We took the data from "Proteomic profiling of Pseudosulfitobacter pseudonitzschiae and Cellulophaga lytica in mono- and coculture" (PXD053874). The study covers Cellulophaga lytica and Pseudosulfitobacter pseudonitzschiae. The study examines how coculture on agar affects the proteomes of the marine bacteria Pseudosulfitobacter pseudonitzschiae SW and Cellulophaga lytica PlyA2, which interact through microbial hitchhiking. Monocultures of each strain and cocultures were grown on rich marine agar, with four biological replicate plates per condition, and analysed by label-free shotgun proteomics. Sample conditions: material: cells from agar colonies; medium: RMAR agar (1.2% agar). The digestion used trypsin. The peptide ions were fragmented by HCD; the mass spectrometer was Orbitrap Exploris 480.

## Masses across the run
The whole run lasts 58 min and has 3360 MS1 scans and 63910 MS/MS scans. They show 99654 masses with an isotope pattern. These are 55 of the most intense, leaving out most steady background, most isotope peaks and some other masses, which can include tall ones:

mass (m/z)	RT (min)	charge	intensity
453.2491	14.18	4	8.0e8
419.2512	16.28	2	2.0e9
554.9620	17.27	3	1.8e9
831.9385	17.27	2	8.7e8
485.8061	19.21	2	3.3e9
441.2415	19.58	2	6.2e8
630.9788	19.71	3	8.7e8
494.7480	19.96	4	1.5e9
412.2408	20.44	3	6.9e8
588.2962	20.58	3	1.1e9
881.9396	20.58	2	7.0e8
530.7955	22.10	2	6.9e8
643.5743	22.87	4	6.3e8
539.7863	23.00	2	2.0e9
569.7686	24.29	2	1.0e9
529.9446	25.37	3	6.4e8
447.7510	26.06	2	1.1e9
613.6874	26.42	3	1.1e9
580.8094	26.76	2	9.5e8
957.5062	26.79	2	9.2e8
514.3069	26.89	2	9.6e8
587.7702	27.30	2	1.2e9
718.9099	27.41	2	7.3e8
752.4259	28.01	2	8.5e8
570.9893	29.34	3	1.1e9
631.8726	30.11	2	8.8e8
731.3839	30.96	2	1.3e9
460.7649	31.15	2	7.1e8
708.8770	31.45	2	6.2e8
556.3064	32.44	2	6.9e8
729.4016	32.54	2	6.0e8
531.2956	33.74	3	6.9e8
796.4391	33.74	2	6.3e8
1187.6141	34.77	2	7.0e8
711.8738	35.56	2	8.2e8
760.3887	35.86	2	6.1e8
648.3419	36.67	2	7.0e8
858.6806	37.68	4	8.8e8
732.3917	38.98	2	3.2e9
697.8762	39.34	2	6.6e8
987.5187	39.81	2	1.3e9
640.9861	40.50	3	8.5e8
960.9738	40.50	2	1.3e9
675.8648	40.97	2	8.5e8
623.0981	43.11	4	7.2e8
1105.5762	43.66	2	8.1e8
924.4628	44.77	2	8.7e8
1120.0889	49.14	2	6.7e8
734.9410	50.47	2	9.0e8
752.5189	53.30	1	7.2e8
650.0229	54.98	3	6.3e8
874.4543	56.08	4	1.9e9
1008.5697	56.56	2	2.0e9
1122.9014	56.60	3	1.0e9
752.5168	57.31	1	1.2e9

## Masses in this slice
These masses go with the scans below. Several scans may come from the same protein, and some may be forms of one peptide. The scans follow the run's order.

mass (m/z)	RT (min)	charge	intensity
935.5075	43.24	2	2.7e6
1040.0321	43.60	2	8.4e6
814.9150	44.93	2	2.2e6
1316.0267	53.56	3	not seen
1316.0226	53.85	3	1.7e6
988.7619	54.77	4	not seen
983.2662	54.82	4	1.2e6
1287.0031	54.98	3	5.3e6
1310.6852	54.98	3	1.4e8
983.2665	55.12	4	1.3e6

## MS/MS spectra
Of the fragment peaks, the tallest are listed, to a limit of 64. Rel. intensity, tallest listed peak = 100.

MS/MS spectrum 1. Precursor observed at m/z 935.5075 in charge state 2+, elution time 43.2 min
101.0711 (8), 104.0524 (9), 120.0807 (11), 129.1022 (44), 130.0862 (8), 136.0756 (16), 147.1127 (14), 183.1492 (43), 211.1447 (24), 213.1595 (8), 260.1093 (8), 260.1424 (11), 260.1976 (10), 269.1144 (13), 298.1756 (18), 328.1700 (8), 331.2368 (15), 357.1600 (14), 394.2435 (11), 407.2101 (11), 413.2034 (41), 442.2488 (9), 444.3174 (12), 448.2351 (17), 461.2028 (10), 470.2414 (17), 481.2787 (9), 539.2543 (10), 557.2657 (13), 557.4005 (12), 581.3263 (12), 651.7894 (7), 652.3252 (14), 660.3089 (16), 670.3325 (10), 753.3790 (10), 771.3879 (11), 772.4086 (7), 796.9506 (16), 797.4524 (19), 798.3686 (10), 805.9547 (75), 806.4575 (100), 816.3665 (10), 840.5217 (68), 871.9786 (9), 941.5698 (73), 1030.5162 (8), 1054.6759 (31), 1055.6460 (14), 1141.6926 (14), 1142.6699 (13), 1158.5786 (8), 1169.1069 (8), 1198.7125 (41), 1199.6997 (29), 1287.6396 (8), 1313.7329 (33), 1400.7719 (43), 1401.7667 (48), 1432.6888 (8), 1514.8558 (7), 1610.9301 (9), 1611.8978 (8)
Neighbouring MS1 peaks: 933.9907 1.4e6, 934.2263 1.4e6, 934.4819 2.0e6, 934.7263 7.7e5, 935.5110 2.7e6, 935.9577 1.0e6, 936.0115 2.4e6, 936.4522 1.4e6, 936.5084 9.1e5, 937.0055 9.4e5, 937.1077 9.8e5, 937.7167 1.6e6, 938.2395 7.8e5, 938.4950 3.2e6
Fragment annotation: y(1) 147.11, y(2) 260.20, y(3) 331.24, y(4) 444.32, y(5) 557.40, y(8) 840.52, y(9) 941.57, y(11) 1141.69, y(12) 1198.71, y(13) 1313.73, y(14) 1400.77, y(16) 1610.93, y(16)²⁺ 805.95, b(3) 260.11, b(4) 357.16, b(5) 470.24, b(6) 557.27, b(9) 816.37, y(1)-H2O 129.10, y(1)-NH3 130.09, y(16)-H2O²⁺ 796.95, y(16)-NH3²⁺ 797.45, b(6)-H2O 539.25, a(2) 101.07, a(5) 442.25, int PL-CO 183.15, int PL 211.14, int PLS 298.18, int PLSD 413.20, imm. M 104.05, y(16)²⁺ iso1 806.46, y(14) iso1 1401.77
Proposed peptide: AGMPLSDGSITPADILAIK (prob. 0.99)
Source protein: DNA-directed RNA polymerase subunit beta' (rpoC, F0RA29)

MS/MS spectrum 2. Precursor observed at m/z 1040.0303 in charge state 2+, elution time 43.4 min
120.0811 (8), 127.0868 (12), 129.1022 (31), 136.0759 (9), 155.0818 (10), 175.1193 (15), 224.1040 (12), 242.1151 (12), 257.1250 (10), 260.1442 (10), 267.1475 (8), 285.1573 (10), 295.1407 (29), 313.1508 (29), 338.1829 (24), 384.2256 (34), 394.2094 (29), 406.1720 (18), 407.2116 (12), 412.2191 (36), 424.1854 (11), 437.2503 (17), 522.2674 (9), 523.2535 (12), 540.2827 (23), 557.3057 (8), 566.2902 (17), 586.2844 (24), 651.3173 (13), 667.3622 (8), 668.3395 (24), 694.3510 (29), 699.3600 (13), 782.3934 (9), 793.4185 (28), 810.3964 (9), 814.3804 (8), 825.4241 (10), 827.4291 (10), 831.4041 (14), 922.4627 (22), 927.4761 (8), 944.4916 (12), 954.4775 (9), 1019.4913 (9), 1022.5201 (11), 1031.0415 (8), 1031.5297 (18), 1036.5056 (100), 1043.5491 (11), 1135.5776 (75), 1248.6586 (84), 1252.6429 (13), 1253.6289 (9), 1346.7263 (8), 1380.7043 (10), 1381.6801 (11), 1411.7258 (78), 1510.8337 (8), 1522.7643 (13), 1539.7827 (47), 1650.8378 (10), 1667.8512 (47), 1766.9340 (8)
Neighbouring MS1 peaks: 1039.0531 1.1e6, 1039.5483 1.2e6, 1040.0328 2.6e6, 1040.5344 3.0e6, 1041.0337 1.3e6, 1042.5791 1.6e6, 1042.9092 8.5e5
Fragment annotation: y(1) 175.12, y(2) 338.18, y(3) 437.25, y(4) 566.29, y(5) 694.35, y(6) 793.42, y(7) 922.46, y(8) 1036.51, y(9) 1135.58, y(10) 1248.66, y(11) 1411.73, y(12) 1539.78, y(13) 1667.85, y(14) 1766.93, b(2) 155.08, b(3) 242.12, b(4) 313.15, b(5) 412.22, b(6) 540.28, b(7) 668.34, b(8) 831.40, b(9) 944.49, b(10) 1043.55, y(8)-NH3 1019.49, y(12)-NH3 1522.76, y(13)-NH3 1650.84, y(13)-H2O²⁺ 825.42, y(16)-NH3²⁺ 954.48, b(3)-H2O 224.10, b(4)-H2O 295.14, b(5)-H2O 394.21, b(6)-H2O 522.27, b(6)-NH3 523.25, b(7)-NH3 651.32, b(8)-NH3 814.38, a(2) 127.09, a(4) 285.16, a(5) 384.23, p-H2O²⁺ 1031.04, p-NH3²⁺ 1031.53, int QQ 257.13, imm. Y 136.08
Proposed peptide: GPSAVQQYLVNEVQEVYR (prob. 0.99)
Source protein: DNA-directed RNA polymerase subunit beta' (rpoC, F0RA29)

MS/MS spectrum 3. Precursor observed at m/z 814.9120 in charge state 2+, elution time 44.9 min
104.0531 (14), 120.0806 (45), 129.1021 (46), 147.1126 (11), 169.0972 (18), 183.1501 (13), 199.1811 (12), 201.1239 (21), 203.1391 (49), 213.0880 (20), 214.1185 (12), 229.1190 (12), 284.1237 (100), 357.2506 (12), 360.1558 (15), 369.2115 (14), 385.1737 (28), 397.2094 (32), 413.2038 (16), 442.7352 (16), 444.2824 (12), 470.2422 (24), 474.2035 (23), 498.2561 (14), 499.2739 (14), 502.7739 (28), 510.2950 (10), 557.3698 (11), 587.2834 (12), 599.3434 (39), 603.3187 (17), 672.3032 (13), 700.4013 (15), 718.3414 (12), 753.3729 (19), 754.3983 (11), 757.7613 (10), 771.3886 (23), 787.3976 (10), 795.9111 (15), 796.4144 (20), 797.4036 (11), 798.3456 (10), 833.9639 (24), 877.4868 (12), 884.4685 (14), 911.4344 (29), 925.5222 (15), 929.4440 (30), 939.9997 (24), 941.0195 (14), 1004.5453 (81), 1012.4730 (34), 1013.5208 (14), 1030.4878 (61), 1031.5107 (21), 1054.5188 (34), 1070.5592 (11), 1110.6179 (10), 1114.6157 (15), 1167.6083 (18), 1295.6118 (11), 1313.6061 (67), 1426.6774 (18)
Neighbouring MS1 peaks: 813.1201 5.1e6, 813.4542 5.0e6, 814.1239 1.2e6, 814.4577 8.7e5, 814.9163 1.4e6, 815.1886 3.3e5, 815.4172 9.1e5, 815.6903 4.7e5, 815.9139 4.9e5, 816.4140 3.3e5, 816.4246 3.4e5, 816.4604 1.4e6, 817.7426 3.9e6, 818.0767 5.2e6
Fragment annotation: y(2) 203.14, y(6) 599.34, y(7) 700.40, b(5) 470.24, b(7) 672.30, b(10) 929.44, b(11) 1030.49, b(14) 1313.61, b(15) 1426.68, b(9)-H2O 798.35, b(10)-H2O 911.43, b(11)-H2O 1012.47, b(14)-H2O 1295.61, int PAD 284.12, int TPAD 385.17, int PADI 397.21, int PLSD 413.20, int PADIL 510.30, imm. M 104.05
Proposed peptide: AGMPLSDGSITPADILA (prob. 0.90)
Source protein: DNA-directed RNA polymerase subunit beta' (rpoC, F0RA29)

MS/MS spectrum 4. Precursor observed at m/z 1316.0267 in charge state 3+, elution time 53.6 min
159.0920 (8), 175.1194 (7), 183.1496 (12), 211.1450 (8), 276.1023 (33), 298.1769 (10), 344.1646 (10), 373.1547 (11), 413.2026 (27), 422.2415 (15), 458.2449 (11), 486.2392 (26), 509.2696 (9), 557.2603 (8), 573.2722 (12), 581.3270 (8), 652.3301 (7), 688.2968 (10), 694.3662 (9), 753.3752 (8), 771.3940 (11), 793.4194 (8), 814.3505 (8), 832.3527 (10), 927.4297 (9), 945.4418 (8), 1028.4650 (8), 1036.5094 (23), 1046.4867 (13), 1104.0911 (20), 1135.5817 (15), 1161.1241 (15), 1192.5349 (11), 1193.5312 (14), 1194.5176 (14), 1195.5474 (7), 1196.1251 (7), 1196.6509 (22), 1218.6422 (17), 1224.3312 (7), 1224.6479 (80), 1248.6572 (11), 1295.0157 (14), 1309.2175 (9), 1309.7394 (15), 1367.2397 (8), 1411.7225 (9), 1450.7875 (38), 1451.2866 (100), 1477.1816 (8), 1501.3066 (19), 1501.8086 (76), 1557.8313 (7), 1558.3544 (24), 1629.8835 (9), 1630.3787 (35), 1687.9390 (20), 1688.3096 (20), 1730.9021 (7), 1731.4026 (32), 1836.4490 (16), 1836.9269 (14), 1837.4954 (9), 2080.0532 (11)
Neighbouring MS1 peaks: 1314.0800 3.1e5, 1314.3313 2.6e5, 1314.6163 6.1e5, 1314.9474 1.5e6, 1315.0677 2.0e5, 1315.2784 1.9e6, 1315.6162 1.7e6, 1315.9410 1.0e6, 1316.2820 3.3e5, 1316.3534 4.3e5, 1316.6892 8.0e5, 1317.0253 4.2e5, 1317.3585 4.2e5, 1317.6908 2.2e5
Against scan 2, this peptide measures about 1867.01 Da heavier. Recurring here: that scan's y(1), y(6), y(8), y(9), y(10) and y(11).
Fragment annotation: y(1) 175.12, y(6) 793.42, y(8) 1036.51, y(9) 1135.58, y(10) 1248.66, y(11) 1411.72, y(19)²⁺ 1104.09, y(21)²⁺ 1196.13, y(23)²⁺ 1309.22, y(26)²⁺ 1450.79, y(27)²⁺ 1501.31, y(28)²⁺ 1557.83, y(30)²⁺ 1629.88, y(32)²⁺ 1730.90, b(3) 276.10, b(4) 373.15, b(5) 486.24, b(6) 573.27, b(7) 688.30, b(9) 832.35, b(10) 945.44, b(11) 1046.49, b(5)-CH4SO 422.24, b(6)-CH4SO 509.27, b(9)-H2O 814.35, b(10)-H2O 927.43, b(11)-H2O 1028.47, a(5) 458.24, int PLS 298.18, int PLSD 413.20, int PLSDGS 557.26, int PADILA 581.33, y(26)²⁺ iso1 1451.29
Proposed peptide: AGM(ox)PLSDGSITPADILAIKGPSAVQQYLVNEVQEVYR (prob. 0.90)
Source protein: DNA-directed RNA polymerase subunit beta' (rpoC, F0RA29)

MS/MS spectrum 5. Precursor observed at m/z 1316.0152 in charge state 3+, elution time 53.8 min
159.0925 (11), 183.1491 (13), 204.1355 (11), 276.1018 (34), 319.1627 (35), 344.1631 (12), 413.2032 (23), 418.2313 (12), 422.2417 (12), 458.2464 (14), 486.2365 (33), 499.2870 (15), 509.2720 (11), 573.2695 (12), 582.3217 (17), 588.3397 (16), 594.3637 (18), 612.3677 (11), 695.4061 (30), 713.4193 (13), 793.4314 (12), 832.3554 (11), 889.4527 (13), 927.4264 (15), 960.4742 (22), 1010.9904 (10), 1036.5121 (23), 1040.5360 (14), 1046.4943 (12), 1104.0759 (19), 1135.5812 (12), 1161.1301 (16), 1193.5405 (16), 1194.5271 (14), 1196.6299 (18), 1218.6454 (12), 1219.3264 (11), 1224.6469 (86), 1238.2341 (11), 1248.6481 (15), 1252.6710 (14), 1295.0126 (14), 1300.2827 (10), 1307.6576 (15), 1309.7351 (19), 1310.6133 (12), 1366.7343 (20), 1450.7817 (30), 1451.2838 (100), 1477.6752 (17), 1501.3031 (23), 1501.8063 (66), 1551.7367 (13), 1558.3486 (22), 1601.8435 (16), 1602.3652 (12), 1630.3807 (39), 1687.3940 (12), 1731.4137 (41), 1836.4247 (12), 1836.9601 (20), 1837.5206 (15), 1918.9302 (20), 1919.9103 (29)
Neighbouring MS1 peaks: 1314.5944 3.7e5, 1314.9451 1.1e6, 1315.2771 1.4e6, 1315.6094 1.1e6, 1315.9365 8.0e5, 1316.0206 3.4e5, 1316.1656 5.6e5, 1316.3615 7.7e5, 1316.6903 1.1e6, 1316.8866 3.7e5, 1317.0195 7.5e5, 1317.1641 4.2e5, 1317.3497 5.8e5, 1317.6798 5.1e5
The same precursor as scan 4 and at about the same time. Shared peaks include scan 4's b(11), y(6), y(8), y(9), y(10), y(19)²⁺, y(26)²⁺ and y(27)²⁺.
Fragment annotation: y(6) 793.43, y(8) 1036.51, y(9) 1135.58, y(10) 1248.65, y(19)²⁺ 1104.08, y(22)²⁺ 1252.67, y(24)²⁺ 1366.73, y(26)²⁺ 1450.78, y(27)²⁺ 1501.30, y(31)²⁺ 1687.39, b(3) 276.10, b(5) 486.24, b(6) 573.27, b(9) 832.36, b(11) 1046.49, b(5)-CH4SO 422.24, b(6)-CH4SO 509.27, b(10)-H2O 927.43, a(5) 458.25, int PLSD 413.20, y(26)²⁺ iso1 1451.28, y(27)²⁺ iso1 1501.81
Proposed peptide: AGM(ox)PLSDGSITPADILAIKGPSAVQQYLVNEVQEVYR (prob. 0.90)
Source protein: DNA-directed RNA polymerase subunit beta' (rpoC, F0RA29)

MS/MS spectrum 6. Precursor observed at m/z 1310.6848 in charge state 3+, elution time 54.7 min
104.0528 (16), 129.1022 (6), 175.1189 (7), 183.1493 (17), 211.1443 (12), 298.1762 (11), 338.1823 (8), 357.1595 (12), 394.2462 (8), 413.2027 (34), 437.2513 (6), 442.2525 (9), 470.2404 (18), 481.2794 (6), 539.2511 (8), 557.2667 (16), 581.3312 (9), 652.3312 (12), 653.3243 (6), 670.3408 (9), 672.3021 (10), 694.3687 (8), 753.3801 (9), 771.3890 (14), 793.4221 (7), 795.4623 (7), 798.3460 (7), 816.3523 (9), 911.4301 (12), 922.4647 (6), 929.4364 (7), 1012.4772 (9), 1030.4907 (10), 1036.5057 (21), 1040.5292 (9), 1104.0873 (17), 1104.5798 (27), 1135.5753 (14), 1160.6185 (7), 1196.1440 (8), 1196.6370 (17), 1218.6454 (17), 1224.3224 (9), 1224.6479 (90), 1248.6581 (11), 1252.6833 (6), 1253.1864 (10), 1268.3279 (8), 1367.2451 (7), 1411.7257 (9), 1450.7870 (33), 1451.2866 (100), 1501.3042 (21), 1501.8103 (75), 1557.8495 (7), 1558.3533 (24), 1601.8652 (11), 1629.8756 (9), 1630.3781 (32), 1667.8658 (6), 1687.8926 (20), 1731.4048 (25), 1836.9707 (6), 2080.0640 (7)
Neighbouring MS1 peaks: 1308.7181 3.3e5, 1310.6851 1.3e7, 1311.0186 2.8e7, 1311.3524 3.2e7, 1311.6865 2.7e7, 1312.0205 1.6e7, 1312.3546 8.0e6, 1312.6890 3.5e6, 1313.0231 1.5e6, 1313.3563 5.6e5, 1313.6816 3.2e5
Against scan 5, this peptide measures about 15.99 Da lighter. Shared peaks include scan 5's y(6), y(8), y(9), y(10), y(19)²⁺, y(22)²⁺, y(26)²⁺ and y(27)²⁺. Moved by the same mass: that scan's b(5) to 470.24, b(9) to 816.35, b(11) to 1030.49.
Fragment annotation: y(1) 175.12, y(2) 338.18, y(3) 437.25, y(6) 793.42, y(7) 922.46, y(8) 1036.51, y(9) 1135.58, y(10) 1248.66, y(11) 1411.73, y(19)²⁺ 1104.09, y(20)²⁺ 1160.62, y(22)²⁺ 1252.68, y(26)²⁺ 1450.79, y(27)²⁺ 1501.30, y(28)²⁺ 1557.85, y(30)²⁺ 1629.88, y(34)³⁺ 1224.32, b(4) 357.16, b(5) 470.24, b(7) 672.30, b(9) 816.35, b(10) 929.44, b(11) 1030.49, b(25)²⁺ 1196.14, b(9)-H2O 798.35, b(10)-H2O 911.43, b(11)-H2O 1012.48, int PLS 298.18, int PLSD 413.20, int PADILA 581.33, imm. M 104.05, y(19)²⁺ iso1 1104.58, b(25)²⁺ iso1 1196.64, y(22)²⁺ iso1 1253.19, y(26)²⁺ iso1 1451.29, y(30)²⁺ iso1 1630.38
Proposed peptide: AGMPLSDGSITPADILAIKGPSAVQQYLVNEVQEVYR (prob. 0.99)
Source protein: DNA-directed RNA polymerase subunit beta' (rpoC, F0RA29)

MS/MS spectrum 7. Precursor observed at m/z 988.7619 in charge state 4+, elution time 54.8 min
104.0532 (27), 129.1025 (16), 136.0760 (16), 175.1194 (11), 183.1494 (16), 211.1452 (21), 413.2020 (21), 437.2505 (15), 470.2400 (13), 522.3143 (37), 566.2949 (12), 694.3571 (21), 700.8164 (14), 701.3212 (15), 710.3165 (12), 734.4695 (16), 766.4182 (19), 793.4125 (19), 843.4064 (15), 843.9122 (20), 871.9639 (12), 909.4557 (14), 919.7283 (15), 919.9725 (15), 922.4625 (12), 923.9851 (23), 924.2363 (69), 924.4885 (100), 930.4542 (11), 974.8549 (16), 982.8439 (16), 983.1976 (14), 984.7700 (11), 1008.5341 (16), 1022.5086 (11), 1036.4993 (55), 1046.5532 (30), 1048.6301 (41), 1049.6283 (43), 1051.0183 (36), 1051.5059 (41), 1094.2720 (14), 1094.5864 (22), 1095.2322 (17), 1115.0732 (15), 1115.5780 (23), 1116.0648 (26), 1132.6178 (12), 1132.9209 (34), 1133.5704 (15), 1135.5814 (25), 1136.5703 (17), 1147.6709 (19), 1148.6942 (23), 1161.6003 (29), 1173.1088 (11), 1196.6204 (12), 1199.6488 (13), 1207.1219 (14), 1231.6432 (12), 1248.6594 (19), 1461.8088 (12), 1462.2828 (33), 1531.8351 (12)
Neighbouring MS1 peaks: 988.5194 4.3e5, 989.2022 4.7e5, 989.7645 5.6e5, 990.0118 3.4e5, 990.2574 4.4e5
Fragment annotation: none
Proposed peptide: no reliable match

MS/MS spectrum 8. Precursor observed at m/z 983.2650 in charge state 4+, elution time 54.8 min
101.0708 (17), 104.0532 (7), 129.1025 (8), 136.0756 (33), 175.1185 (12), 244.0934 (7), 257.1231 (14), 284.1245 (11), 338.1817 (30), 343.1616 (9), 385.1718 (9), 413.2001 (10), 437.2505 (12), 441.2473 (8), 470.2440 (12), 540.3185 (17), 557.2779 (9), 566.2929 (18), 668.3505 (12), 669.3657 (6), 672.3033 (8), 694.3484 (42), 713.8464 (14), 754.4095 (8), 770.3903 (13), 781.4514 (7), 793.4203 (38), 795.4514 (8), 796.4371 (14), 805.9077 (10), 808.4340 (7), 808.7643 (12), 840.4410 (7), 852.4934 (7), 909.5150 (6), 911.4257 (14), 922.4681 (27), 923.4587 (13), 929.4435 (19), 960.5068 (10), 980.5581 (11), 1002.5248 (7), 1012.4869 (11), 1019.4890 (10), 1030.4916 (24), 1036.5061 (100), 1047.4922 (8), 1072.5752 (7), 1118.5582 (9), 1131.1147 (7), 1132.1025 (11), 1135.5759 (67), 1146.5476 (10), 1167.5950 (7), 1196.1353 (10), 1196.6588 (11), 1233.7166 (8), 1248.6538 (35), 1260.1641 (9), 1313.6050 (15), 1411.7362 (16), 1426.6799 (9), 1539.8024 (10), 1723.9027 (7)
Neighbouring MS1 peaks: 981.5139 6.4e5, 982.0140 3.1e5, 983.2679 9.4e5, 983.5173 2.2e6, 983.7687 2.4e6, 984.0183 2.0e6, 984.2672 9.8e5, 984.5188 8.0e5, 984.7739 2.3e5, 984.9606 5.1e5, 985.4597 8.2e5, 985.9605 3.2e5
Same neutral mass as scan 6, at another charge and at about the same time. The peaks in common include scan 6's y(2), y(3), y(6), y(7), y(8), y(9), y(10) and y(11).
Fragment annotation: y(1) 175.12, y(2) 338.18, y(3) 437.25, y(4) 566.29, y(5) 694.35, y(6) 793.42, y(7) 922.47, y(8) 1036.51, y(9) 1135.58, y(10) 1248.65, y(11) 1411.74, y(12)²⁺ 770.39, b(5) 470.24, b(6) 557.28, b(7) 672.30, b(10) 929.44, b(11) 1030.49, b(14) 1313.61, b(15) 1426.68, b(18) 1723.90, b(24)²⁺ 1132.10, b(25)²⁺ 1196.14, b(26)²⁺ 1260.16, y(8)-NH3 1019.49, y(9)-NH3 1118.56, y(17)-H2O²⁺ 1002.52, b(10)-H2O 911.43, b(11)-H2O 1012.49, a(2) 101.07, int NE 244.09, int QQ 257.12, int PAD 284.12, int VNE 343.16, int TPAD 385.17, int PLSD 413.20, imm. M 104.05, imm. Y 136.08
Proposed peptide: AGMPLSDGSITPADILAIKGPSAVQQYLVNEVQEVYR (prob. 0.99)
Source protein: DNA-directed RNA polymerase subunit beta' (rpoC, F0RA29)

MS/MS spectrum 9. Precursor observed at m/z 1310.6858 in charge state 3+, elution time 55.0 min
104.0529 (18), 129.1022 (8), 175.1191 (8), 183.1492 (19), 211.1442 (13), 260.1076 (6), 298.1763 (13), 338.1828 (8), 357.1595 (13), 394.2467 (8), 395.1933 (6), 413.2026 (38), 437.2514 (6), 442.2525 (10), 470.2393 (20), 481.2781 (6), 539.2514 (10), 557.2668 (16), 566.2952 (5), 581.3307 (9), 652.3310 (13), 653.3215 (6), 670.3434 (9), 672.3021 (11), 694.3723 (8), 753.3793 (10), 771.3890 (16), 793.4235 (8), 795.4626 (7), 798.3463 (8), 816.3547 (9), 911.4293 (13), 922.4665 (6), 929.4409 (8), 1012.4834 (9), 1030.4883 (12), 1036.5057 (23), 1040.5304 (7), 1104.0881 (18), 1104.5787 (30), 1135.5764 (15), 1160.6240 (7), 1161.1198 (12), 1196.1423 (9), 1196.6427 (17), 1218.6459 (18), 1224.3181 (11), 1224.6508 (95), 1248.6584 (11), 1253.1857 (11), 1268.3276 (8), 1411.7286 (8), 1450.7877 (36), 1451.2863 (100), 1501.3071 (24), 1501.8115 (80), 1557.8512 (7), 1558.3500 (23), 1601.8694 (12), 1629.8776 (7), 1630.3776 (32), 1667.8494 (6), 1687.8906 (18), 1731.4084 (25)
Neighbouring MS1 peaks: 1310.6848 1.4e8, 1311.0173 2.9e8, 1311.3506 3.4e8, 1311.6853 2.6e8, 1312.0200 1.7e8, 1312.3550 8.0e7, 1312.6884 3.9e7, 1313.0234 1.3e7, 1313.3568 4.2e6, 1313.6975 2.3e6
The same precursor as scan 6 and at about the same time. Recurring here: that scan's y(11), y(19)²⁺, y(20)²⁺, y(26)²⁺, y(27)²⁺, y(28)²⁺, y(30)²⁺ and y(34)³⁺.
Fragment annotation: y(1) 175.12, y(2) 338.18, y(3) 437.25, y(4) 566.30, y(6) 793.42, y(7) 922.47, y(8) 1036.51, y(9) 1135.58, y(10) 1248.66, y(11) 1411.73, y(13) 1667.85, y(19)²⁺ 1104.09, y(20)²⁺ 1160.62, y(26)²⁺ 1450.79, y(27)²⁺ 1501.31, y(28)²⁺ 1557.85, y(30)²⁺ 1629.88, y(34)³⁺ 1224.32, b(3) 260.11, b(4) 357.16, b(5) 470.24, b(7) 672.30, b(9) 816.35, b(10) 929.44, b(11) 1030.49, b(25)²⁺ 1196.14, b(9)-H2O 798.35, b(10)-H2O 911.43, b(11)-H2O 1012.48, a(5) 442.25, int PLS 298.18, int PLSD 413.20, int PADILA 581.33, imm. M 104.05, y(20)²⁺ iso1 1161.12, b(25)²⁺ iso1 1196.64, y(26)²⁺ iso1 1451.29, y(27)²⁺ iso1 1501.81, y(28)²⁺ iso1 1558.35
Proposed peptide: AGMPLSDGSITPADILAIKGPSAVQQYLVNEVQEVYR (prob. 0.99)
Source protein: DNA-directed RNA polymerase subunit beta' (rpoC, F0RA29)

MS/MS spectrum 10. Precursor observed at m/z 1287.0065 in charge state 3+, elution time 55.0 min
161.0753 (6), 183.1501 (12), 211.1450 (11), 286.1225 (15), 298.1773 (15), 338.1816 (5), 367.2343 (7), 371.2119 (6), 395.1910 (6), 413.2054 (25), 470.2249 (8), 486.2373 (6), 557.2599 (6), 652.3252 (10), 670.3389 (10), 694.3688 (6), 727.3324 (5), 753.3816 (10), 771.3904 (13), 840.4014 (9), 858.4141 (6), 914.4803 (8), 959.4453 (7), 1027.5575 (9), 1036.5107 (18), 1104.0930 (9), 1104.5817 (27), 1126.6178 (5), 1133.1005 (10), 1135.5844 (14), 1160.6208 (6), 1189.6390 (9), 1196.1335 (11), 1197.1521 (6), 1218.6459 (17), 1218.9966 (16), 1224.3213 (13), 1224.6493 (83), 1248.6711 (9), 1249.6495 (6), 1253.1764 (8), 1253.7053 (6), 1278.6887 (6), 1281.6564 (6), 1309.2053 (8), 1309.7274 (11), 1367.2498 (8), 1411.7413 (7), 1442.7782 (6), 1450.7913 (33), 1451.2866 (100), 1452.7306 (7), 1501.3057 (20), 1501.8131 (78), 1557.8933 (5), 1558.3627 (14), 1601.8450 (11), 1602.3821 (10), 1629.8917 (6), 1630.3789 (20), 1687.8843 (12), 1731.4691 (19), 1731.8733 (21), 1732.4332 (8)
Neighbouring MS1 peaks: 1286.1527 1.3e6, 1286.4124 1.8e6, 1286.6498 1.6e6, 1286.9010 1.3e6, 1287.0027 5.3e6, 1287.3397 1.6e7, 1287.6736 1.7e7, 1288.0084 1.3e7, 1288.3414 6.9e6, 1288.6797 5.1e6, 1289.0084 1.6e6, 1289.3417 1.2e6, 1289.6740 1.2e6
Compared with scan 8, the neutral mass is about 71.03 Da lighter. Recurring here: scan 8's y(2), y(8), y(9), y(10) and y(11). Moved by the same mass, divided by the ion's charge: that scan's b(6) to 486.24 (b(5) here), b(10) to 858.41 (b(9) here), b(11) to 959.45 (b(10) here), b(25)²⁺ to 1160.62 (b(24)²⁺ here), b(26)²⁺ to 1224.65 (b(25)²⁺ here).
Fragment annotation: y(2) 338.18, y(8) 1036.51, y(9) 1135.58, y(10) 1248.67, y(11) 1411.74, y(19)²⁺ 1104.09, y(21)²⁺ 1196.13, y(23)²⁺ 1309.21, y(26)²⁺ 1450.79, y(27)²⁺ 1501.31, y(30)²⁺ 1629.89, y(34)³⁺ 1224.32, b(3) 286.12, b(5) 486.24, b(9) 858.41, b(10) 959.45, b(24)²⁺ 1160.62, b(25)²⁺ 1224.65, b(9)-H2O 840.40, a(2) 161.08, int PLS 298.18, int PLSD 413.21, int PLSDG 470.22, int PLSDGS 557.26, y(26)²⁺ iso1 1451.29
Proposed peptide: GMPLSDGSITPADILAIKGPSAVQQYLVNEVQEVYR (prob. 0.90)
Source protein: DNA-directed RNA polymerase subunit beta' (rpoC, F0RA29)

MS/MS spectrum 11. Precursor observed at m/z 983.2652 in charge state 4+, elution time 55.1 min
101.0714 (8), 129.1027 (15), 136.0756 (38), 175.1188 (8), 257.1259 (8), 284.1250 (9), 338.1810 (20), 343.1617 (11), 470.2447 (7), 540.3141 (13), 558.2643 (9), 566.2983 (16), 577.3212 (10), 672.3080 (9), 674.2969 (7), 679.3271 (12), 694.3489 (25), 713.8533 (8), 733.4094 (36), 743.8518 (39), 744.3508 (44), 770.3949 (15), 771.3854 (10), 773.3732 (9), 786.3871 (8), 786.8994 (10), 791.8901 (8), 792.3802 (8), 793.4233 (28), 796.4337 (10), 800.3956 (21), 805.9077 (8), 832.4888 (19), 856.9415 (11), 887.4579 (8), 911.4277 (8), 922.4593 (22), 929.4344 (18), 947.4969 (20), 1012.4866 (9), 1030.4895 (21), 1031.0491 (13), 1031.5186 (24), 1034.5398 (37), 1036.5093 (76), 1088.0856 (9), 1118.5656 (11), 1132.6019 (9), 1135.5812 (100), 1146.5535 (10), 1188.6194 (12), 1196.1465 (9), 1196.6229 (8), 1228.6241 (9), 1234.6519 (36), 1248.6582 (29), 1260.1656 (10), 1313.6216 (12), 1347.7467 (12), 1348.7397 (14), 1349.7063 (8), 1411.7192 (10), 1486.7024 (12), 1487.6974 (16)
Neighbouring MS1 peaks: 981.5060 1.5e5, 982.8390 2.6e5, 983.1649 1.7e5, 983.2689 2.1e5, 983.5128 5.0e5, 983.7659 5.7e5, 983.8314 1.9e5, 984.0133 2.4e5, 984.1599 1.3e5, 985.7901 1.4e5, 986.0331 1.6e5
The same precursor as scan 8 and at about the same time. The peaks in common include scan 8's y(5), y(6), y(7), y(8), y(9), y(10), y(11) and y(12)²⁺.
Fragment annotation: y(1) 175.12, y(2) 338.18, y(4) 566.30, y(5) 694.35, y(6) 793.42, y(7) 922.46, y(8) 1036.51, y(9) 1135.58, y(10) 1248.66, y(11) 1411.72, y(12)²⁺ 770.39, b(5) 470.24, b(7) 672.31, b(10) 929.43, b(11) 1030.49, b(14) 1313.62, b(25)²⁺ 1196.15, b(26)²⁺ 1260.17, y(9)-NH3 1118.57, y(18)-NH3²⁺ 1031.52, b(10)-H2O 911.43, b(11)-H2O 1012.49, a(2) 101.07, int QQ 257.13, int PAD 284.13, int VNE 343.16, imm. Y 136.08
Proposed peptide: AGMPLSDGSITPADILAIKGPSAVQQYLVNEVQEVYR (prob. 0.90)
Source protein: DNA-directed RNA polymerase subunit beta' (rpoC, F0RA29)
Probably co-isolated: TKVDDDVLDNLEEILVTSDVGVDTTLK/3 at m/z 982.84, with y(5) 577.32, b(6) 674.30, y(7) 733.41, b(7) 773.37, y(10) 1034.54, y(12) 1234.65, y(13) 1347.75, b(13) 1486.70

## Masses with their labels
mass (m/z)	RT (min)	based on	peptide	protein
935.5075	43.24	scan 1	AGMPLSDGSITPADILAIK	rpoC
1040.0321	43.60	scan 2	GPSAVQQYLVNEVQEVYR	rpoC
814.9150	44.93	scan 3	AGMPLSDGSITPADILA	rpoC
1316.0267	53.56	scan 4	AGM(ox)PLSDGSITPADILAIKGPSAVQQYLVNEVQEVYR	rpoC
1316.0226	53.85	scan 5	AGM(ox)PLSDGSITPADILAIKGPSAVQQYLVNEVQEVYR	rpoC
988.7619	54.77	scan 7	unlabelled	-
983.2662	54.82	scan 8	AGMPLSDGSITPADILAIKGPSAVQQYLVNEVQEVYR	rpoC
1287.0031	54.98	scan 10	GMPLSDGSITPADILAIKGPSAVQQYLVNEVQEVYR	rpoC
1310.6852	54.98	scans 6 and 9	AGMPLSDGSITPADILAIKGPSAVQQYLVNEVQEVYR	rpoC
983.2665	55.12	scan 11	AGMPLSDGSITPADILAIKGPSAVQQYLVNEVQEVYR	rpoC

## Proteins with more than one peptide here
- Scans 1, 2, 3, 4, 5, 6, 8, 9, 10 and 11: 5 peptides of DNA-directed RNA polymerase subunit beta' (rpoC, F0RA29). These scans cover residues 1208-1244 of its 1432 residues.